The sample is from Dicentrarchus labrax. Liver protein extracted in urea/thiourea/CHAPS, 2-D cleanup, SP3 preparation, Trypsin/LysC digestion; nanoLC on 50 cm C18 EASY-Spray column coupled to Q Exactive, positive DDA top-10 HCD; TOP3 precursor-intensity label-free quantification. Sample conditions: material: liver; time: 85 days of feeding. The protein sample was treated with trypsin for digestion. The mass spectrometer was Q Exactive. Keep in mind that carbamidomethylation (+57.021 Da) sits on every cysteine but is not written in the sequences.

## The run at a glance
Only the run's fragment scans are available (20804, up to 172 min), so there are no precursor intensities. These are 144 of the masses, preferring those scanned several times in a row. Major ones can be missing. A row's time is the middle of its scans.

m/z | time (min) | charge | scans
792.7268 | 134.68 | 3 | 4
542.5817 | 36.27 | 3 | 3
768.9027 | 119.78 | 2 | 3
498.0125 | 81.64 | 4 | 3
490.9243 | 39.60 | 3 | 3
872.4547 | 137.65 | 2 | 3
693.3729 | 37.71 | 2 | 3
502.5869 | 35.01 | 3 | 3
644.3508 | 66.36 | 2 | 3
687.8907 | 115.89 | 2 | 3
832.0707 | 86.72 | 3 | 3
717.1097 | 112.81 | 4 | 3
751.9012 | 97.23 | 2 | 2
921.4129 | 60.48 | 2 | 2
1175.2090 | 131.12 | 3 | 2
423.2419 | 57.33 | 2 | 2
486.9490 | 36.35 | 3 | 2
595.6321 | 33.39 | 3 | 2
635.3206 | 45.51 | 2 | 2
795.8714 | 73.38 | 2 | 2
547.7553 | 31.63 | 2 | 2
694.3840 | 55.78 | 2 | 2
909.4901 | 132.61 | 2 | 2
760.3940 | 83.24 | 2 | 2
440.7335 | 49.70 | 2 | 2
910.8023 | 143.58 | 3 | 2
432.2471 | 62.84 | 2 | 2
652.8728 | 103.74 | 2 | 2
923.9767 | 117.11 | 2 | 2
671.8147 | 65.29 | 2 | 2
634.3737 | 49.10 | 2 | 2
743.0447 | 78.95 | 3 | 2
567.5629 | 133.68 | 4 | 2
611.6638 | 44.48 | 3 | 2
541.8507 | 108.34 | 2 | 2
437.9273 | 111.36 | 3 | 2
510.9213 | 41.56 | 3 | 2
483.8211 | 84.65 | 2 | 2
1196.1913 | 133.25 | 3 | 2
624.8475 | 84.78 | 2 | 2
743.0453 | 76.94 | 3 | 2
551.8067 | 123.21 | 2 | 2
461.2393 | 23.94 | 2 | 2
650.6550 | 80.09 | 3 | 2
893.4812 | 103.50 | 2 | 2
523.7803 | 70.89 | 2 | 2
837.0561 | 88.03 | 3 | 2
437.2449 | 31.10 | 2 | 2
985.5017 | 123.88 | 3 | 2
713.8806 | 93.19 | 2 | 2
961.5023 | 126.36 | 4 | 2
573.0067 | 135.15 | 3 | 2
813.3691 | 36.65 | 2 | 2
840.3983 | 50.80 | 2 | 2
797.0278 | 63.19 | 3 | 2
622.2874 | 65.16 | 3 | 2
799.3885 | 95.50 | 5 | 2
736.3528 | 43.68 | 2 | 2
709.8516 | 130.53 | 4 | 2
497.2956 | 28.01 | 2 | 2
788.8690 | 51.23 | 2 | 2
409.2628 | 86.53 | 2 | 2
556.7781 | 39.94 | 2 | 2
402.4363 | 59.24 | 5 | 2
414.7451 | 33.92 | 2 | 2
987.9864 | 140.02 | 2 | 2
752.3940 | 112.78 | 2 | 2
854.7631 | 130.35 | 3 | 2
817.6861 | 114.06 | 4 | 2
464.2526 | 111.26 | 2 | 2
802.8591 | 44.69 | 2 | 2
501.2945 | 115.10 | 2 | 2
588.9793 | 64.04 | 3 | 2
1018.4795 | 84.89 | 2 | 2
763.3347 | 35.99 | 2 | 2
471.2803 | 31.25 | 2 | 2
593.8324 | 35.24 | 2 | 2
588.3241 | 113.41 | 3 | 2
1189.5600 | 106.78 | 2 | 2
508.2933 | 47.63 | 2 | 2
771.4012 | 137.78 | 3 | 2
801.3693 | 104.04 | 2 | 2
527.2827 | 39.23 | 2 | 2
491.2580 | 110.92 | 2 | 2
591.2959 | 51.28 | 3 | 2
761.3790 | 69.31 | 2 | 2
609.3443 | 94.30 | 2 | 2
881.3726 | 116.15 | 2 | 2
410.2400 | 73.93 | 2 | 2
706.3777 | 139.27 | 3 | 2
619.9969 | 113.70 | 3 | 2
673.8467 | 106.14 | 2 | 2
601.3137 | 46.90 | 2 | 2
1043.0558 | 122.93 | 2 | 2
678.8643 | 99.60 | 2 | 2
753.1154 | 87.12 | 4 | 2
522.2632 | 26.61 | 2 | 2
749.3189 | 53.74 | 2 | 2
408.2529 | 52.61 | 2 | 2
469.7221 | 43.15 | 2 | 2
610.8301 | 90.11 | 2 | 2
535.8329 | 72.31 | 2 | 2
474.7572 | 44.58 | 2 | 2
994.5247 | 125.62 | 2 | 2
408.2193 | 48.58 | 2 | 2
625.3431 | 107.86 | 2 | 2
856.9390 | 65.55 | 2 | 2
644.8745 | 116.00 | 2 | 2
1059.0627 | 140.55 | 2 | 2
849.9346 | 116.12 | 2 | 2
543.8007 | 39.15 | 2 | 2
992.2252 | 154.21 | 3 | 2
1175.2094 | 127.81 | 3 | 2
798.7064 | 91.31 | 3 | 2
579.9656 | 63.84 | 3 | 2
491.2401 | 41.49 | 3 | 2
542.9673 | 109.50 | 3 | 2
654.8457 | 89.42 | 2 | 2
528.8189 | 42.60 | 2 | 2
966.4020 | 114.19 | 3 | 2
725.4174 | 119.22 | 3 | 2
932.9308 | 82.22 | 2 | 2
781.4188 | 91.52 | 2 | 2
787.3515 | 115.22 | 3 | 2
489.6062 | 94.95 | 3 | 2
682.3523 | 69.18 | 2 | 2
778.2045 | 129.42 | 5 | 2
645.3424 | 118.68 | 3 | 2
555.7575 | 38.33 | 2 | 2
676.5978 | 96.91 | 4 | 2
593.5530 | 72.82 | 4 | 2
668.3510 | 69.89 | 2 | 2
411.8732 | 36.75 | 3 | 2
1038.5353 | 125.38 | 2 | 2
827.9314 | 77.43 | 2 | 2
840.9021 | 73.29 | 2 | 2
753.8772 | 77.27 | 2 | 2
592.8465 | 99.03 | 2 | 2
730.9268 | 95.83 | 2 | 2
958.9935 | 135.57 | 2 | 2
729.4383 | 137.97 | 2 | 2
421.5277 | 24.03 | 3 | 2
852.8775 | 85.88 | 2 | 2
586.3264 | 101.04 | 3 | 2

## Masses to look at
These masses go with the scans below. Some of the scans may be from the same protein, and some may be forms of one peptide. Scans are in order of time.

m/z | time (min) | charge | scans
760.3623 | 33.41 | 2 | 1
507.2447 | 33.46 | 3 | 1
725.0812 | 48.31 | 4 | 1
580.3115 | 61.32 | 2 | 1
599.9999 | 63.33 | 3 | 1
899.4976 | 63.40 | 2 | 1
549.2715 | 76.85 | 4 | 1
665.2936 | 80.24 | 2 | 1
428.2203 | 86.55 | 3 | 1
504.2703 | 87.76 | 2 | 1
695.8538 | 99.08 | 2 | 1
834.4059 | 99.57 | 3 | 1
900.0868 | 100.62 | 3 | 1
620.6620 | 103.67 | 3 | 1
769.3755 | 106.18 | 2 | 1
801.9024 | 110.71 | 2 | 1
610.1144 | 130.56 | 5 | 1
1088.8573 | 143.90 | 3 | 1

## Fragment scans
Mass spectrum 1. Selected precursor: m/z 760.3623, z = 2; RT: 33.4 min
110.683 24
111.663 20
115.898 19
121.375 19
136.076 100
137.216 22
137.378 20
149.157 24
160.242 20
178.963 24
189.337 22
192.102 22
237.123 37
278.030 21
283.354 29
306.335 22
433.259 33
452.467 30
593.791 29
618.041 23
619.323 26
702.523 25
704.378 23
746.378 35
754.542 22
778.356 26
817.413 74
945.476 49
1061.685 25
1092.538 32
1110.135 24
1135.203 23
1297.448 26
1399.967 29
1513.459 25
Peptide call: YTYFQAQADKER
Posterior probability: 90%
Protein: Protein transport protein Sec24C (sec24c, A0A8C4IK23)
Peaks accounted for: 746.378: y6 | 817.413: y7 | 945.476: y8 | 1092.538: y9 | 237.123: a2 | 136.076: immonium Y

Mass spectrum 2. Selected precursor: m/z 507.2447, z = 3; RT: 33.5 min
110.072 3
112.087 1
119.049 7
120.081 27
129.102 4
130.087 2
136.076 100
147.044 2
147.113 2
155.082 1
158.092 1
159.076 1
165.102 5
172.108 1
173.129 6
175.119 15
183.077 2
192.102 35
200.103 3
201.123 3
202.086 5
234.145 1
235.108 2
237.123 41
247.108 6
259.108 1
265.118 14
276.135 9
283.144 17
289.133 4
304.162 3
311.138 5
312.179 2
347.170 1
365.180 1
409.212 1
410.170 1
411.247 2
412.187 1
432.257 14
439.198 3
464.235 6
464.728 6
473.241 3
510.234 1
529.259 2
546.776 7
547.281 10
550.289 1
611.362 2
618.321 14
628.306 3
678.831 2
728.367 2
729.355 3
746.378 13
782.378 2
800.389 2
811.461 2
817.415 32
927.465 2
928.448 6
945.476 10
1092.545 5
Same neutral mass as scan 1, at another charge and at about the same time. Shared peaks include scan 1's y6, y7, y8 and y9.
Peptide call: YTYFQAQADKER
Posterior probability: 99%
Protein: Protein transport protein Sec24C (sec24c, A0A8C4IK23)
Peaks accounted for: 175.119: y1 | 304.162: y2 | 432.257: y3 | 547.281: y4 | 618.321: y5 | 746.378: y6 | 817.415: y7 | 409.212: y7²⁺ | 945.476: y8 | 473.241: y8²⁺ | 1092.545: y9 | 546.776: y9²⁺ | 628.306: y10²⁺ | 678.831: y11²⁺ | 265.118: b2 | 158.092: y1-NH3 | 728.367: y6-H2O | 729.355: y6-NH3 | 365.180: y6-NH3²⁺ | 800.389: y7-NH3 | 927.465: y8-H2O | 928.448: y8-NH3 | 464.235: y8-H2O²⁺ | 464.728: y8-NH3²⁺ | 247.108: b2-H2O | 410.170: b3-H2O | 237.123: a2 | 172.108: internal QA-CO | 200.103: internal QA | 276.135: internal FQ | 283.144: internal YF-CO | 311.138: internal YF | 347.170: internal FQA | 412.187: internal TYF | 439.198: internal YFQ | 510.234: internal YFQA | 112.087: immonium R-NH3 | 120.081: immonium F | 136.076: immonium Y

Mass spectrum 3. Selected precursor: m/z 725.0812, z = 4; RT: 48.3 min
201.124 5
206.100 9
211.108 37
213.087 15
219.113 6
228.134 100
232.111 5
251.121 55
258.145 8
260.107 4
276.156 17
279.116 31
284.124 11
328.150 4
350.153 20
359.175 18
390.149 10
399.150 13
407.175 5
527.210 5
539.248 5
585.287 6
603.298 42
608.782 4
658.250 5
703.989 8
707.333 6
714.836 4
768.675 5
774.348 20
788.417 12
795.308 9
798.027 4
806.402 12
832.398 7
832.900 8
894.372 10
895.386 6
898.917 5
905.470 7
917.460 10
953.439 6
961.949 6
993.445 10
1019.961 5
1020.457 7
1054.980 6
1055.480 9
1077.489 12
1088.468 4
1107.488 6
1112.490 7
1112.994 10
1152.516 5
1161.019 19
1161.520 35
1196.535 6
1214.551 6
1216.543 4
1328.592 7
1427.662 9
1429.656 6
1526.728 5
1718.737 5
Peptide call: VQMFAPDADQMHVVNHCEGKPTEEK
Posterior probability: 99%
Protein: Si:ch211-153b23.5 (A0A8C4EHH5)
Peaks accounted for: 276.156: y2 | 603.298: y5 | 788.417: y7 | 917.460: y8 | 1077.489: y9 | 539.248: y9²⁺ | 1214.551: y10 | 1328.592: y11 | 1427.662: y12 | 1526.728: y13 | 832.398: y14²⁺ | 961.949: y16²⁺ | 1054.980: y18²⁺ | 1112.490: y19²⁺ | 1161.019: y20²⁺ | 774.348: y20³⁺ | 228.134: b2 | 359.175: b3 | 1196.535: b21²⁺ | 798.027: b21³⁺ | 258.145: y2-H2O | 585.287: y5-H2O | 953.439: y16-NH3²⁺ | 1152.516: y20-NH3²⁺ | 211.108: b2-NH3 | 213.087: internal PD | 219.113: internal FA | 232.111: internal QM-CO | 251.121: internal MF-CO | 260.107: internal QM | 279.116: internal MF | 284.124: internal APD | 328.150: internal PTE | 350.153: internal MFA | 399.150: internal PDAD | 407.175: internal QMF | 527.210: internal PDADQ | 658.250: internal PDADQM | 832.900: y14²⁺ iso1 | 1055.480: y18²⁺ iso1 | 1112.994: y19²⁺ iso1 | 1161.520: y20²⁺ iso1

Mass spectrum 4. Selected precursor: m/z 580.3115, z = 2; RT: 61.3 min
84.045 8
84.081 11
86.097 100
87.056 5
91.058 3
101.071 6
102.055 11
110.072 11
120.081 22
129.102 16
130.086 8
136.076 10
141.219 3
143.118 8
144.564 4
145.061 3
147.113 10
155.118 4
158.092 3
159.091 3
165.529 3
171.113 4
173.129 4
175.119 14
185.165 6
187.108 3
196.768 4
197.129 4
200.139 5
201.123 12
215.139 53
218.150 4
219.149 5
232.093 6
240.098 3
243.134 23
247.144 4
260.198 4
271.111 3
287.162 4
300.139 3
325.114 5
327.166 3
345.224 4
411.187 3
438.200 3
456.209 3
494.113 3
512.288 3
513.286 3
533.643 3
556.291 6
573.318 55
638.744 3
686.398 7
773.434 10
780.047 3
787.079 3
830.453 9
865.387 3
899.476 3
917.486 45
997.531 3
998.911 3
Peptide call: LESGSLPMAVR
Posterior probability: 99%
Protein: Protein transport protein Sec24C (sec24c, A0A8C4IK23)
Peaks accounted for: 175.119: y1 | 345.224: y3 | 573.318: y5 | 287.162: y5²⁺ | 686.398: y6 | 773.434: y7 | 830.453: y8 | 917.486: y9 | 243.134: b2 | 158.092: y1-NH3 | 556.291: y5-NH3 | 899.476: y9-H2O | 456.209: b5-H2O | 215.139: a2 | 143.118: internal AV-CO | 145.061: internal SG | 171.113: internal AV | 173.129: internal SL-CO | 201.123: internal SL | 232.093: internal SGS | 300.139: internal PMA | 84.045: immonium E-H2O | 86.097: immonium L/I | 102.055: immonium E

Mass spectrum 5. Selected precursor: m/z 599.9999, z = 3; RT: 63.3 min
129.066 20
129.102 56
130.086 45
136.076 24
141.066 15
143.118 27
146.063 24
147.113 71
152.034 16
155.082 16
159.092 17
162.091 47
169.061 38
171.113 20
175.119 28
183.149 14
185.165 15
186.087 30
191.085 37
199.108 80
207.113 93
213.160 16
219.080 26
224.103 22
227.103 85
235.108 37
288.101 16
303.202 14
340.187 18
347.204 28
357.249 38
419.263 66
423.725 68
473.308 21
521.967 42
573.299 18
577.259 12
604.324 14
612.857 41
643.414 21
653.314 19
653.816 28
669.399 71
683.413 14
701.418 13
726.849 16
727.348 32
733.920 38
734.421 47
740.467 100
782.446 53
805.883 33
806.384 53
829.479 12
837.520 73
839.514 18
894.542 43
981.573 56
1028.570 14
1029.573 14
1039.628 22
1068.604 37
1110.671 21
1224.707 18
Peptide call: FSPELNATVRPQTPLK
Posterior probability: 99%
Protein: All-trans-retinol 13,14-reductase (retsat.2, A0A8C4HDT6)
Peaks accounted for: 147.113: y1 | 357.249: y3 | 683.413: y6 | 839.514: y7 | 1039.628: y9 | 1110.671: y10 | 1224.707: y11 | 612.857: y11²⁺ | 669.399: y12²⁺ | 733.920: y13²⁺ | 782.446: y14²⁺ | 521.967: y14³⁺ | 235.108: b2 | 129.102: y1-H2O | 130.086: y1-NH3 | 207.113: a2 | 340.187: internal PEL | 734.421: y13²⁺ iso1

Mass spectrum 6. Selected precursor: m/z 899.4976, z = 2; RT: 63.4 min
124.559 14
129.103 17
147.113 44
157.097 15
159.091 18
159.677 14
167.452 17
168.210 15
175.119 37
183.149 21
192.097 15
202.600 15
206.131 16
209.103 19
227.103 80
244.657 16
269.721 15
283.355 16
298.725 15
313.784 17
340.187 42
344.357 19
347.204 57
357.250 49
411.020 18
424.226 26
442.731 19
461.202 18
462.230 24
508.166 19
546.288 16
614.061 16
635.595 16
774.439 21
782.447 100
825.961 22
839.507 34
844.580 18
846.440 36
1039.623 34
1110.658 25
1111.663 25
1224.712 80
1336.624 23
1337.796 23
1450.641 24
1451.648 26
Same neutral mass as scan 5, at another charge and at about the same time. Recurring here: scan 5's y1, y3, y7, y9, y10, y11 and y14²⁺.
Peptide call: FSPELNATVRPQTPLK
Posterior probability: 99%
Protein: All-trans-retinol 13,14-reductase (retsat.2, A0A8C4HDT6)
Peaks accounted for: 147.113: y1 | 357.250: y3 | 839.507: y7 | 1039.623: y9 | 1110.658: y10 | 1224.712: y11 | 1337.796: y12 | 782.447: y14²⁺ | 825.961: y15²⁺ | 461.202: b4 | 129.103: y1-H2O | 340.187: internal PEL | 1111.663: y10 iso1

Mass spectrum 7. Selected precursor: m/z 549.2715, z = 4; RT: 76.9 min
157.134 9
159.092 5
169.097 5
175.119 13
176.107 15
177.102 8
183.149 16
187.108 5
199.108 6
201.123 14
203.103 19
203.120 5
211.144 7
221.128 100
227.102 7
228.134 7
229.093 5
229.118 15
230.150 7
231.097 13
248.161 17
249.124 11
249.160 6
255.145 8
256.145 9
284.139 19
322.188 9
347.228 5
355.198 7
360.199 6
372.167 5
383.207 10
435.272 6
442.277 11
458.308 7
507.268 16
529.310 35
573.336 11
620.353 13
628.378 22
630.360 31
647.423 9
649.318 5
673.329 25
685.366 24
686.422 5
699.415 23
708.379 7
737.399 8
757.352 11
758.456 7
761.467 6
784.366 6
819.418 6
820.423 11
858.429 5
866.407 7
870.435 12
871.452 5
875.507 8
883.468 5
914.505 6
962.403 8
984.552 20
Peptide call: TFTESFHSLCPEKPWVTK
Posterior probability: 90%
Protein: Uncharacterized protein (myg1, A0A8C4F4U6)
Peaks accounted for: 248.161: y2 | 347.228: y3 | 630.360: y5 | 758.456: y6 | 984.552: y8 | 858.429: y14²⁺ | 649.318: y16³⁺ | 249.124: b2 | 230.150: y2-H2O | 221.128: a2 | 355.198: internal PEK | 372.167: internal SFH | 383.207: internal PWV | 737.399: internal PEKPWV | 159.092: immonium W
Likely interfering peptide: ALHILVNNAAVSGLPR, 3+, precursor 548.99. Ions: 175.119: y1 | 322.188: b3 | 435.272: b4 | 442.277: y4 | 529.310: y5 | 628.378: y6 | 647.423: b6 | 699.415: y7 | 761.467: b7 | 875.507: b8

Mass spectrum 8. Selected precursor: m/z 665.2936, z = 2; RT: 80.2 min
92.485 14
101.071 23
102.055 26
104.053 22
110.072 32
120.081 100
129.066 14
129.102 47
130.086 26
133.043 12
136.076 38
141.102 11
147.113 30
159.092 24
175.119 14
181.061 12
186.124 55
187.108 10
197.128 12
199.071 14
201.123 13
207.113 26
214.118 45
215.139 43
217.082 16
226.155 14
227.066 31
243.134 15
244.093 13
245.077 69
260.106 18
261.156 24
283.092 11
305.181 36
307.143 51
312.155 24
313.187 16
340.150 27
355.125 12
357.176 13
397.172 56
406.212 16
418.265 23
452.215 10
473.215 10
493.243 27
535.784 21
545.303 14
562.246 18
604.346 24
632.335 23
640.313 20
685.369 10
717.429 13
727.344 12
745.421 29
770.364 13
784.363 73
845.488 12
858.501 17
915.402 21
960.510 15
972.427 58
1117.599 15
Peptide call: EDIGMGSFSVCK
Posterior probability: 99%
Protein: Ribosomal protein S6 kinase (rps6ka1, A0A8C4DDN2)
Peaks accounted for: 147.113: y1 | 307.143: y2 | 406.212: y3 | 493.243: y4 | 640.313: y5 | 727.344: y6 | 784.363: y7 | 915.402: y8 | 972.427: y9 | 245.077: b2 | 129.102: y1-H2O | 130.086: y1-NH3 | 227.066: b2-H2O | 340.150: b3-H2O | 397.172: b4-H2O | 102.055: a1 | 217.082: a2 | 187.108: internal SV | 260.106: internal VC | 104.053: immonium M | 120.081: immonium F | 133.043: immonium C(cam)
Likely interfering peptide: LEQDQLWIGTK, 2+, precursor 665.85. Ions: 243.134: b2 | 305.181: y3 | 418.265: y4 | 604.346: y5 | 717.429: y6 | 845.488: y7 | 960.510: y8

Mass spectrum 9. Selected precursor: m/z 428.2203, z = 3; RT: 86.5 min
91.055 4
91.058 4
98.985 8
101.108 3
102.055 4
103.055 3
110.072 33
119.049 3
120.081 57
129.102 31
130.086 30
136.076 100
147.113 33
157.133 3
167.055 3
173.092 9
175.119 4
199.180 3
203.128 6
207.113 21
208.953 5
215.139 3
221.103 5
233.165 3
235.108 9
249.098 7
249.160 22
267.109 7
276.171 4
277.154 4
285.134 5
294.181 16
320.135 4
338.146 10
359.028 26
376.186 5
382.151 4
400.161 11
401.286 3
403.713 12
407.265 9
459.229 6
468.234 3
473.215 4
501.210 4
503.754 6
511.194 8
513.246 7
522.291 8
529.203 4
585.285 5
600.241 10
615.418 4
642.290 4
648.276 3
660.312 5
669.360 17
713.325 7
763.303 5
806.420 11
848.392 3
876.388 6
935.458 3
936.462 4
Peptide call: LYAEHFDLFK
Posterior probability: 99%
Protein: Flavin-containing monooxygenase (LOC127350567, A0A8P4G5U3)
Peaks accounted for: 147.113: y1 | 294.181: y2 | 407.265: y3 | 522.291: y4 | 669.360: y5 | 806.420: y6 | 403.713: y6²⁺ | 935.458: y7 | 468.234: y7²⁺ | 503.754: y8²⁺ | 585.285: y9²⁺ | 277.154: b2 | 876.388: b7 | 129.102: y1-H2O | 130.086: y1-NH3 | 276.171: y2-H2O | 249.160: a2 | 848.392: a7 | 207.113: internal YA-CO | 235.108: internal YA | 249.098: internal EH-H2O | 267.109: internal EH | 285.134: internal HF | 320.135: internal AEH-H2O | 338.146: internal AEH | 376.186: internal FDL | 400.161: internal HFD | 501.210: internal YAEH | 513.246: internal HFDL | 529.203: internal EHFD | 101.108: immonium K | 102.055: immonium E | 110.072: immonium H | 120.081: immonium F | 136.076: immonium Y | 936.462: y7 iso1

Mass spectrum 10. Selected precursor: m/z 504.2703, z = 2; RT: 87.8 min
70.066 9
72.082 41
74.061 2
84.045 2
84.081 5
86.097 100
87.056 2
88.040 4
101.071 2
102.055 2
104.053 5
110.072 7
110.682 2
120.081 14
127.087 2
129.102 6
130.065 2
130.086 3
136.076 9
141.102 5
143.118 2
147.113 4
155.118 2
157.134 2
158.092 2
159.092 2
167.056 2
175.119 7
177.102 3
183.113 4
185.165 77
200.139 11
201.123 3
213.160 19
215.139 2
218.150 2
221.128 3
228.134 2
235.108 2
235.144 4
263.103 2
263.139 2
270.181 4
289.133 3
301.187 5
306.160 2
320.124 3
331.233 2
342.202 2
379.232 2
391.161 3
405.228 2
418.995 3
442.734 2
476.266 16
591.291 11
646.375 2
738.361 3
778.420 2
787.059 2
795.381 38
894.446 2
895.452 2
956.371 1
Peptide call: LVGFDAVMR
Posterior probability: 99%
Protein: Protein transport protein Sec24C (sec24c, A0A8C4IK23)
Peaks accounted for: 175.119: y1 | 306.160: y2 | 405.228: y3 | 476.266: y4 | 591.291: y5 | 738.361: y6 | 795.381: y7 | 894.446: y8 | 213.160: b2 | 270.181: b3 | 158.092: y1-NH3 | 289.133: y2-NH3 | 185.165: a2 | 235.108: internal FD-CO | 263.103: internal FD | 320.124: internal GFD | 391.161: internal GFDA | 72.082: immonium V | 86.097: immonium L/I | 88.040: immonium D | 104.053: immonium M | 120.081: immonium F | 895.452: y8 iso1

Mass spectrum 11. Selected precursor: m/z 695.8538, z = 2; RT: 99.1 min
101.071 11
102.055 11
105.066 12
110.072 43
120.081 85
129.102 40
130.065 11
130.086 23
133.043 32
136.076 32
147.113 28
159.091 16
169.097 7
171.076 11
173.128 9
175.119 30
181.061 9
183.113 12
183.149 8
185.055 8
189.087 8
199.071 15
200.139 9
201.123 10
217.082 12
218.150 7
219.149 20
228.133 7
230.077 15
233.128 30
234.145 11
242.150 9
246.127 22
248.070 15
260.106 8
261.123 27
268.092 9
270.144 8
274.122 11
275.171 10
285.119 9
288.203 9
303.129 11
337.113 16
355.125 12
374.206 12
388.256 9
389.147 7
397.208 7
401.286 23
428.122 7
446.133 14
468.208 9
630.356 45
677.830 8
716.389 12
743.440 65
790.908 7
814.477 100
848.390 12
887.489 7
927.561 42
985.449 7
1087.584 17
Peptide call: ESSCLALNDLIR
Posterior probability: 99%
Protein: Proteasome-associated protein ECM29 homolog (ecpas, A0A8P4G7D9)
Peaks accounted for: 175.119: y1 | 288.203: y2 | 401.286: y3 | 630.356: y5 | 743.440: y6 | 814.477: y7 | 927.561: y8 | 1087.584: y9 | 217.082: b2 | 199.071: b2-H2O | 446.133: b4-H2O | 102.055: a1 | 189.087: a2 | 133.043: immonium C(cam)

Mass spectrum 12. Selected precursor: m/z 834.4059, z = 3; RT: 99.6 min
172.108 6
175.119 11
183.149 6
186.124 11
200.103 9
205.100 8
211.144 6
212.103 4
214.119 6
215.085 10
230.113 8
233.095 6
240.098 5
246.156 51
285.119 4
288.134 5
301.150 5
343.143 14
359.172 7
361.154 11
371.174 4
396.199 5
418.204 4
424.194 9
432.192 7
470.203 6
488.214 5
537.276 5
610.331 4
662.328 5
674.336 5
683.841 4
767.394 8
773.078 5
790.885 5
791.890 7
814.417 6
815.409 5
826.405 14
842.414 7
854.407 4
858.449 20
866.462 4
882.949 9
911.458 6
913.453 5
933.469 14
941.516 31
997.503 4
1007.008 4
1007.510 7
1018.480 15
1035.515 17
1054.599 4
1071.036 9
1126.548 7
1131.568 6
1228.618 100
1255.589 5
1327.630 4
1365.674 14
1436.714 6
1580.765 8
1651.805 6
Peptide call: MTQAGFTIAGSAHPICPVMLGDAR
Posterior probability: 99%
Protein: 2-amino-3-ketobutyrate coenzyme A ligase, mitochondrial (gcat, A0A8P4GJ67)
Peaks accounted for: 175.119: y1 | 246.156: y2 | 418.204: y4 | 662.328: y6 | 858.449: y8 | 1018.480: y9 | 1131.568: y10 | 1228.618: y11 | 1365.674: y12 | 1436.714: y13 | 1580.765: y15 | 790.885: y15²⁺ | 1651.805: y16 | 826.405: y16²⁺ | 882.949: y17²⁺ | 933.469: y18²⁺ | 1007.008: y19²⁺ | 1035.515: y20²⁺ | 233.095: b2 | 361.154: b3 | 432.192: b4 | 674.336: y12-H2O²⁺ | 1126.548: y22-NH3²⁺ | 215.085: b2-H2O | 343.143: b3-H2O | 1255.589: b13-H2O | 205.100: a2 | 172.108: internal QA-CO | 183.149: internal PI-CO | 200.103: internal QA | 211.144: internal PI | 212.103: internal TQ-H2O | 230.113: internal TQ | 301.150: internal TQA | 371.174: internal PIC | 1007.510: y19²⁺ iso1

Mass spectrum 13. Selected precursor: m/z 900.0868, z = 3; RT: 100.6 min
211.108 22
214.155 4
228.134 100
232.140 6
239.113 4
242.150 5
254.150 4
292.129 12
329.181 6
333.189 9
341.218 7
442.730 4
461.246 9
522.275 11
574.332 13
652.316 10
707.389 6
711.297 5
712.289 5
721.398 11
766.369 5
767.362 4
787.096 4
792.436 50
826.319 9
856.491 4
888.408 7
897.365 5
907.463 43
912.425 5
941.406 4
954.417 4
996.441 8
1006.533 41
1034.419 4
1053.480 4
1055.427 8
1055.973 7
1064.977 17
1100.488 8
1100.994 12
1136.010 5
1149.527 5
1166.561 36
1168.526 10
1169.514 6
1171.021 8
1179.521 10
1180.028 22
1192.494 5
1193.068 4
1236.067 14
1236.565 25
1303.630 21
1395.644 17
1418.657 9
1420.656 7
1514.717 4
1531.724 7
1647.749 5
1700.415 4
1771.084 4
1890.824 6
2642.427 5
Peptide call: VQISAAHTDEDIDHCVDAFIQTGR
Posterior probability: 99%
Protein: 2-amino-3-ketobutyrate coenzyme A ligase, mitochondrial (gcat, A0A8P4GJ67)
Peaks accounted for: 232.140: y2 | 333.189: y3 | 461.246: y4 | 574.332: y5 | 721.398: y6 | 792.436: y7 | 907.463: y8 | 1006.533: y9 | 1166.561: y10 | 1303.630: y11 | 652.316: y11²⁺ | 1418.657: y12 | 1531.724: y13 | 766.369: y13²⁺ | 888.408: y15²⁺ | 1890.824: y16 | 996.441: y17²⁺ | 1064.977: y18²⁺ | 1100.488: y19²⁺ | 1136.010: y20²⁺ | 1179.521: y21²⁺ | 1236.067: y22²⁺ | 228.134: b2 | 341.218: b3 | 707.389: b7 | 1395.644: b13 | 1055.973: y18-H2O²⁺ | 1171.021: y21-NH3²⁺ | 211.108: b2-NH3 | 1149.527: b11-H2O | 214.155: internal QI-CO | 239.113: internal HT | 242.150: internal QI | 329.181: internal QIS | 1100.994: y19²⁺ iso1 | 1180.028: y21²⁺ iso1 | 1236.565: y22²⁺ iso1

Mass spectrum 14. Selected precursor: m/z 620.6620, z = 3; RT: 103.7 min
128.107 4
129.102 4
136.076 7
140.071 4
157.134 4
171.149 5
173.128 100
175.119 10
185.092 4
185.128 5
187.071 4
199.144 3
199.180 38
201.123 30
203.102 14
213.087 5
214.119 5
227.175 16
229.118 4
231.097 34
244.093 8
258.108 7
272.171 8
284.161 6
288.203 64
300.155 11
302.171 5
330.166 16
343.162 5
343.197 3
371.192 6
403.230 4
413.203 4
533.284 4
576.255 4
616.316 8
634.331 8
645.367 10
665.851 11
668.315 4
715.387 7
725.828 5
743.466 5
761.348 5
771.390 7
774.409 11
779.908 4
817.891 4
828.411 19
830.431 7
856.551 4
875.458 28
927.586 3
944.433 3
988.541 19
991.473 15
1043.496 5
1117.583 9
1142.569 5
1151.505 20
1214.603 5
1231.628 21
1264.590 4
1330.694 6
Peptide call: SLTEVVNELTENKDLR
Posterior probability: 99%
Protein: All-trans-retinol 13,14-reductase (retsat.2, A0A8C4HDT6)
Peaks accounted for: 175.119: y1 | 288.203: y2 | 403.230: y3 | 645.367: y5 | 774.409: y6 | 875.458: y7 | 988.541: y8 | 1117.583: y9 | 1231.628: y10 | 616.316: y10²⁺ | 1330.694: y11 | 665.851: y11²⁺ | 715.387: y12²⁺ | 779.908: y13²⁺ | 830.431: y14²⁺ | 201.123: b2 | 302.171: b3 | 1214.603: y10-NH3 | 771.390: y13-NH3²⁺ | 284.161: b3-H2O | 413.203: b4-H2O | 173.128: a2 | 171.149: internal VV-CO | 199.144: internal VV | 203.102: internal TE-CO | 213.087: internal TE-H2O | 214.119: internal VN | 229.118: internal EV | 231.097: internal TE | 244.093: internal NE | 330.166: internal TEV | 343.162: internal VNE
Likely interfering peptide: LILADALCYGHTFNPR, 3+, precursor 620.99. Ions: 227.175: b2 | 272.171: y2 | 533.284: y4 | 634.331: y5 | 828.411: y7 | 991.473: y8 | 1151.505: y9 | 1264.590: y10

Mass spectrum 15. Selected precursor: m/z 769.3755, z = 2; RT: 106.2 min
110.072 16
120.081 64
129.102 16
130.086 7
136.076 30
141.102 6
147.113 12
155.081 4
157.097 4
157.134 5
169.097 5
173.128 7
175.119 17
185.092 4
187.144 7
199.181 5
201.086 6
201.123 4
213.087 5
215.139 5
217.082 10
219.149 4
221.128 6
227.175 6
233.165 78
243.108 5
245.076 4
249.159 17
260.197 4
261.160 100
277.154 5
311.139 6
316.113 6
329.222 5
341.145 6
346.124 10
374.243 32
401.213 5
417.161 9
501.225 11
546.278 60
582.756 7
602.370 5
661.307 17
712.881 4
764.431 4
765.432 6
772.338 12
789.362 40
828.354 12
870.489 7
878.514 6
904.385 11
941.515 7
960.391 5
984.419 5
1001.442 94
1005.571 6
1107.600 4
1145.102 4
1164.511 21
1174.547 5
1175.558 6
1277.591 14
Peptide call: FILYPDQN[Deamidated]GQWR
Posterior probability: 99%
Protein: Uncharacterized protein (myg1, A0A8C4F4U6)
Peaks accounted for: 175.119: y1 | 546.278: y4 | 661.307: y5 | 789.362: y6 | 904.385: y7 | 1001.442: y8 | 501.225: y8²⁺ | 1164.511: y9 | 582.756: y9²⁺ | 1277.591: y10 | 261.160: b2 | 374.243: b3 | 772.338: y6-NH3 | 984.419: y8-NH3 | 233.165: a2 | 185.092: internal PD-CO | 199.181: internal IL-CO | 213.087: internal PD | 227.175: internal IL | 249.159: internal LY-CO | 277.154: internal LY | 341.145: internal PDQ | 120.081: immonium F | 136.076: immonium Y

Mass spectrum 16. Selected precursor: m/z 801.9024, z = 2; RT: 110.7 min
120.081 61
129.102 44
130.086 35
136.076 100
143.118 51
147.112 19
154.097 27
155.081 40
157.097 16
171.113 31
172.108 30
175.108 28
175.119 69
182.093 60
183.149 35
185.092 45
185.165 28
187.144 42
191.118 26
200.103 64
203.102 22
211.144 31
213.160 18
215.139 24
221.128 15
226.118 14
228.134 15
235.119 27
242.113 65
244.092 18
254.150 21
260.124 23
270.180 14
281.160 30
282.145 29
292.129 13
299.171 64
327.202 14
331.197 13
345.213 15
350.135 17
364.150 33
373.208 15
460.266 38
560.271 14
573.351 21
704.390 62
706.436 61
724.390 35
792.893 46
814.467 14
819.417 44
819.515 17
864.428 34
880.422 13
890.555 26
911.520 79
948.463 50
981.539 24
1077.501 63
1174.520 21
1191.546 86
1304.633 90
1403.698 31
Peptide call: QAVLNEEDMLWVR
Posterior probability: 99%
Protein: Syntaxin binding protein 3 (stxbp3, A0A8C4GL94)
Peaks accounted for: 175.119: y1 | 460.266: y3 | 573.351: y4 | 704.390: y5 | 819.417: y6 | 948.463: y7 | 1077.501: y8 | 1191.546: y9 | 1304.633: y10 | 1403.698: y11 | 200.103: b2 | 299.171: b3 | 1174.520: y9-NH3 | 182.093: b2-H2O | 281.160: b3-H2O | 282.145: b3-NH3 | 172.108: a2 | 792.893: parent-H2O²⁺ | 327.202: internal VLN

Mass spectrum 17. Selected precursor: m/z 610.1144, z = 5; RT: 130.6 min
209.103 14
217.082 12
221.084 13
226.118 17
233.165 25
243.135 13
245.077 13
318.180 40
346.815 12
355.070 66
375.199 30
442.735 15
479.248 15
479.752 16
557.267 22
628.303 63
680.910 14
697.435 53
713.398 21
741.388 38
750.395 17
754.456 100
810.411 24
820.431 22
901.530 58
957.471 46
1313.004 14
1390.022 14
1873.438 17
Peptide call: GVRDEALSELSGIKDCIFVHAGGFIGGNK
Posterior probability: 90%
Protein: Uncharacterized protein (myg1, A0A8C4F4U6)
Peaks accounted for: 318.180: y3 | 375.199: y4 | 820.431: y9 | 479.248: y10²⁺ | 557.267: b5 | 628.303: b6 | 741.388: b7 | 957.471: b9 | 810.411: b8-H2O | 713.398: a7 | 479.752: y10²⁺ iso1

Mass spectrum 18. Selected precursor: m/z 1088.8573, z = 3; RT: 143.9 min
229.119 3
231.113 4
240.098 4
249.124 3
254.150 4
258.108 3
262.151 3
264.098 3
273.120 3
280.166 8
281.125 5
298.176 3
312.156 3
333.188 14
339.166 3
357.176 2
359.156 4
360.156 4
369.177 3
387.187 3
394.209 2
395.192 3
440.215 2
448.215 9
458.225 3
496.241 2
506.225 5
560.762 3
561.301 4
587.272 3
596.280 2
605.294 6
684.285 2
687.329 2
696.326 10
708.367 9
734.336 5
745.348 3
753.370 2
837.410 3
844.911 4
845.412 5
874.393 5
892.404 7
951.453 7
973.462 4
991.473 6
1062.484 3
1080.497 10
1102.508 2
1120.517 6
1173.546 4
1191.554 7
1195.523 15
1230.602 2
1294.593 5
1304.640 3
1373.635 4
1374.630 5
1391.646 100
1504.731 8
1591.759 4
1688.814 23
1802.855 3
Peptide call: FTEQVESAVEALSANPSLPVDENEFIDASR
Posterior probability: 99%
Protein: Catenin alpha-1 (A0A8C4HTJ5)
Peaks accounted for: 262.151: y2 | 333.188: y3 | 448.215: y4 | 561.301: y5 | 708.367: y6 | 837.410: y7 | 951.453: y8 | 1080.497: y9 | 1195.523: y10 | 1294.593: y11 | 696.326: y12²⁺ | 1504.731: y13 | 1591.759: y14 | 1688.814: y15 | 844.911: y15²⁺ | 1802.855: y16 | 249.124: b2 | 506.225: b4 | 605.294: b5 | 734.336: b6 | 892.404: b8 | 991.473: b9 | 1120.517: b10 | 1191.554: b11 | 1304.640: b12 | 1062.484: y9-H2O | 231.113: b2-H2O | 360.156: b3-H2O | 874.393: b8-H2O | 973.462: b9-H2O | 1102.508: b10-H2O | 1173.546: b11-H2O | 229.119: internal VE | 240.098: internal EQ-H2O | 258.108: internal EQ | 273.120: internal SAN | 280.166: internal PSL-H2O | 298.176: internal PSL | 312.156: internal PVD | 339.166: internal EQV-H2O | 357.176: internal EQV | 359.156: internal TEQ | 387.187: internal VESA | 458.225: internal TEQV | 684.285: internal PVDENE | 845.412: y15²⁺ iso1

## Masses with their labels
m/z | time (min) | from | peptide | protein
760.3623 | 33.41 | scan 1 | YTYFQAQADKER | sec24c
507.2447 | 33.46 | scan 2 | YTYFQAQADKER | sec24c
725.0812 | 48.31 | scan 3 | VQMFAPDADQMHVVNHCEGKPTEEK | Si:ch211-153b23.5 (A0A8C4EHH5)
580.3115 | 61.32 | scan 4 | LESGSLPMAVR | sec24c
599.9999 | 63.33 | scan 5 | FSPELNATVRPQTPLK | retsat.2
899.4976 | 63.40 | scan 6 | FSPELNATVRPQTPLK | retsat.2
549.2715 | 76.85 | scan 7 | TFTESFHSLCPEKPWVTK | myg1
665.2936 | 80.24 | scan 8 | EDIGMGSFSVCK | rps6ka1
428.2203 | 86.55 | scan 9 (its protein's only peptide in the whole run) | LYAEHFDLFK | Flavin-containing monooxygenase (A0A8P4G5U3) (rests on one peptide)
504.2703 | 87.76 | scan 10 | LVGFDAVMR | sec24c
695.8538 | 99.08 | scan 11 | ESSCLALNDLIR | ecpas
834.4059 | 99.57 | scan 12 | MTQAGFTIAGSAHPICPVMLGDAR | gcat
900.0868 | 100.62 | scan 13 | VQISAAHTDEDIDHCVDAFIQTGR | gcat
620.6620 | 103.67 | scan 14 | SLTEVVNELTENKDLR | retsat.2
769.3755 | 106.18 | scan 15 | FILYPDQN[Deamidated]GQWR | myg1
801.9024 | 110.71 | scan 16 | QAVLNEEDMLWVR | stxbp3
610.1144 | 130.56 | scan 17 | GVRDEALSELSGIKDCIFVHAGGFIGGNK | myg1
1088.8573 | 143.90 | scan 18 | FTEQVESAVEALSANPSLPVDENEFIDASR | Catenin alpha-1 (A0A8C4HTJ5)

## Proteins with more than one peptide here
- Scans 1, 2, 4 and 10: 3 peptides of Protein transport protein Sec24C (sec24c, A0A8C4IK23). These scans cover residues 907-918, 930-938 and 1141-1151 of its 1276 residues.
- Scans 5, 6 and 14: 2 peptides of All-trans-retinol 13,14-reductase (retsat.2, A0A8C4HDT6). These scans cover residues 201-216 and 505-520 of its 574 residues.
- Scans 7, 15 and 17: 3 peptides of Uncharacterized protein (myg1, A0A8C4F4U6). These scans cover residues 133-150, 312-323 and 346-374 of its 399 residues.
- Scans 12 and 13: 2 peptides of 2-amino-3-ketobutyrate coenzyme A ligase, mitochondrial (gcat, A0A8P4GJ67). These scans cover residues 342-365 and 398-421 of its 427 residues.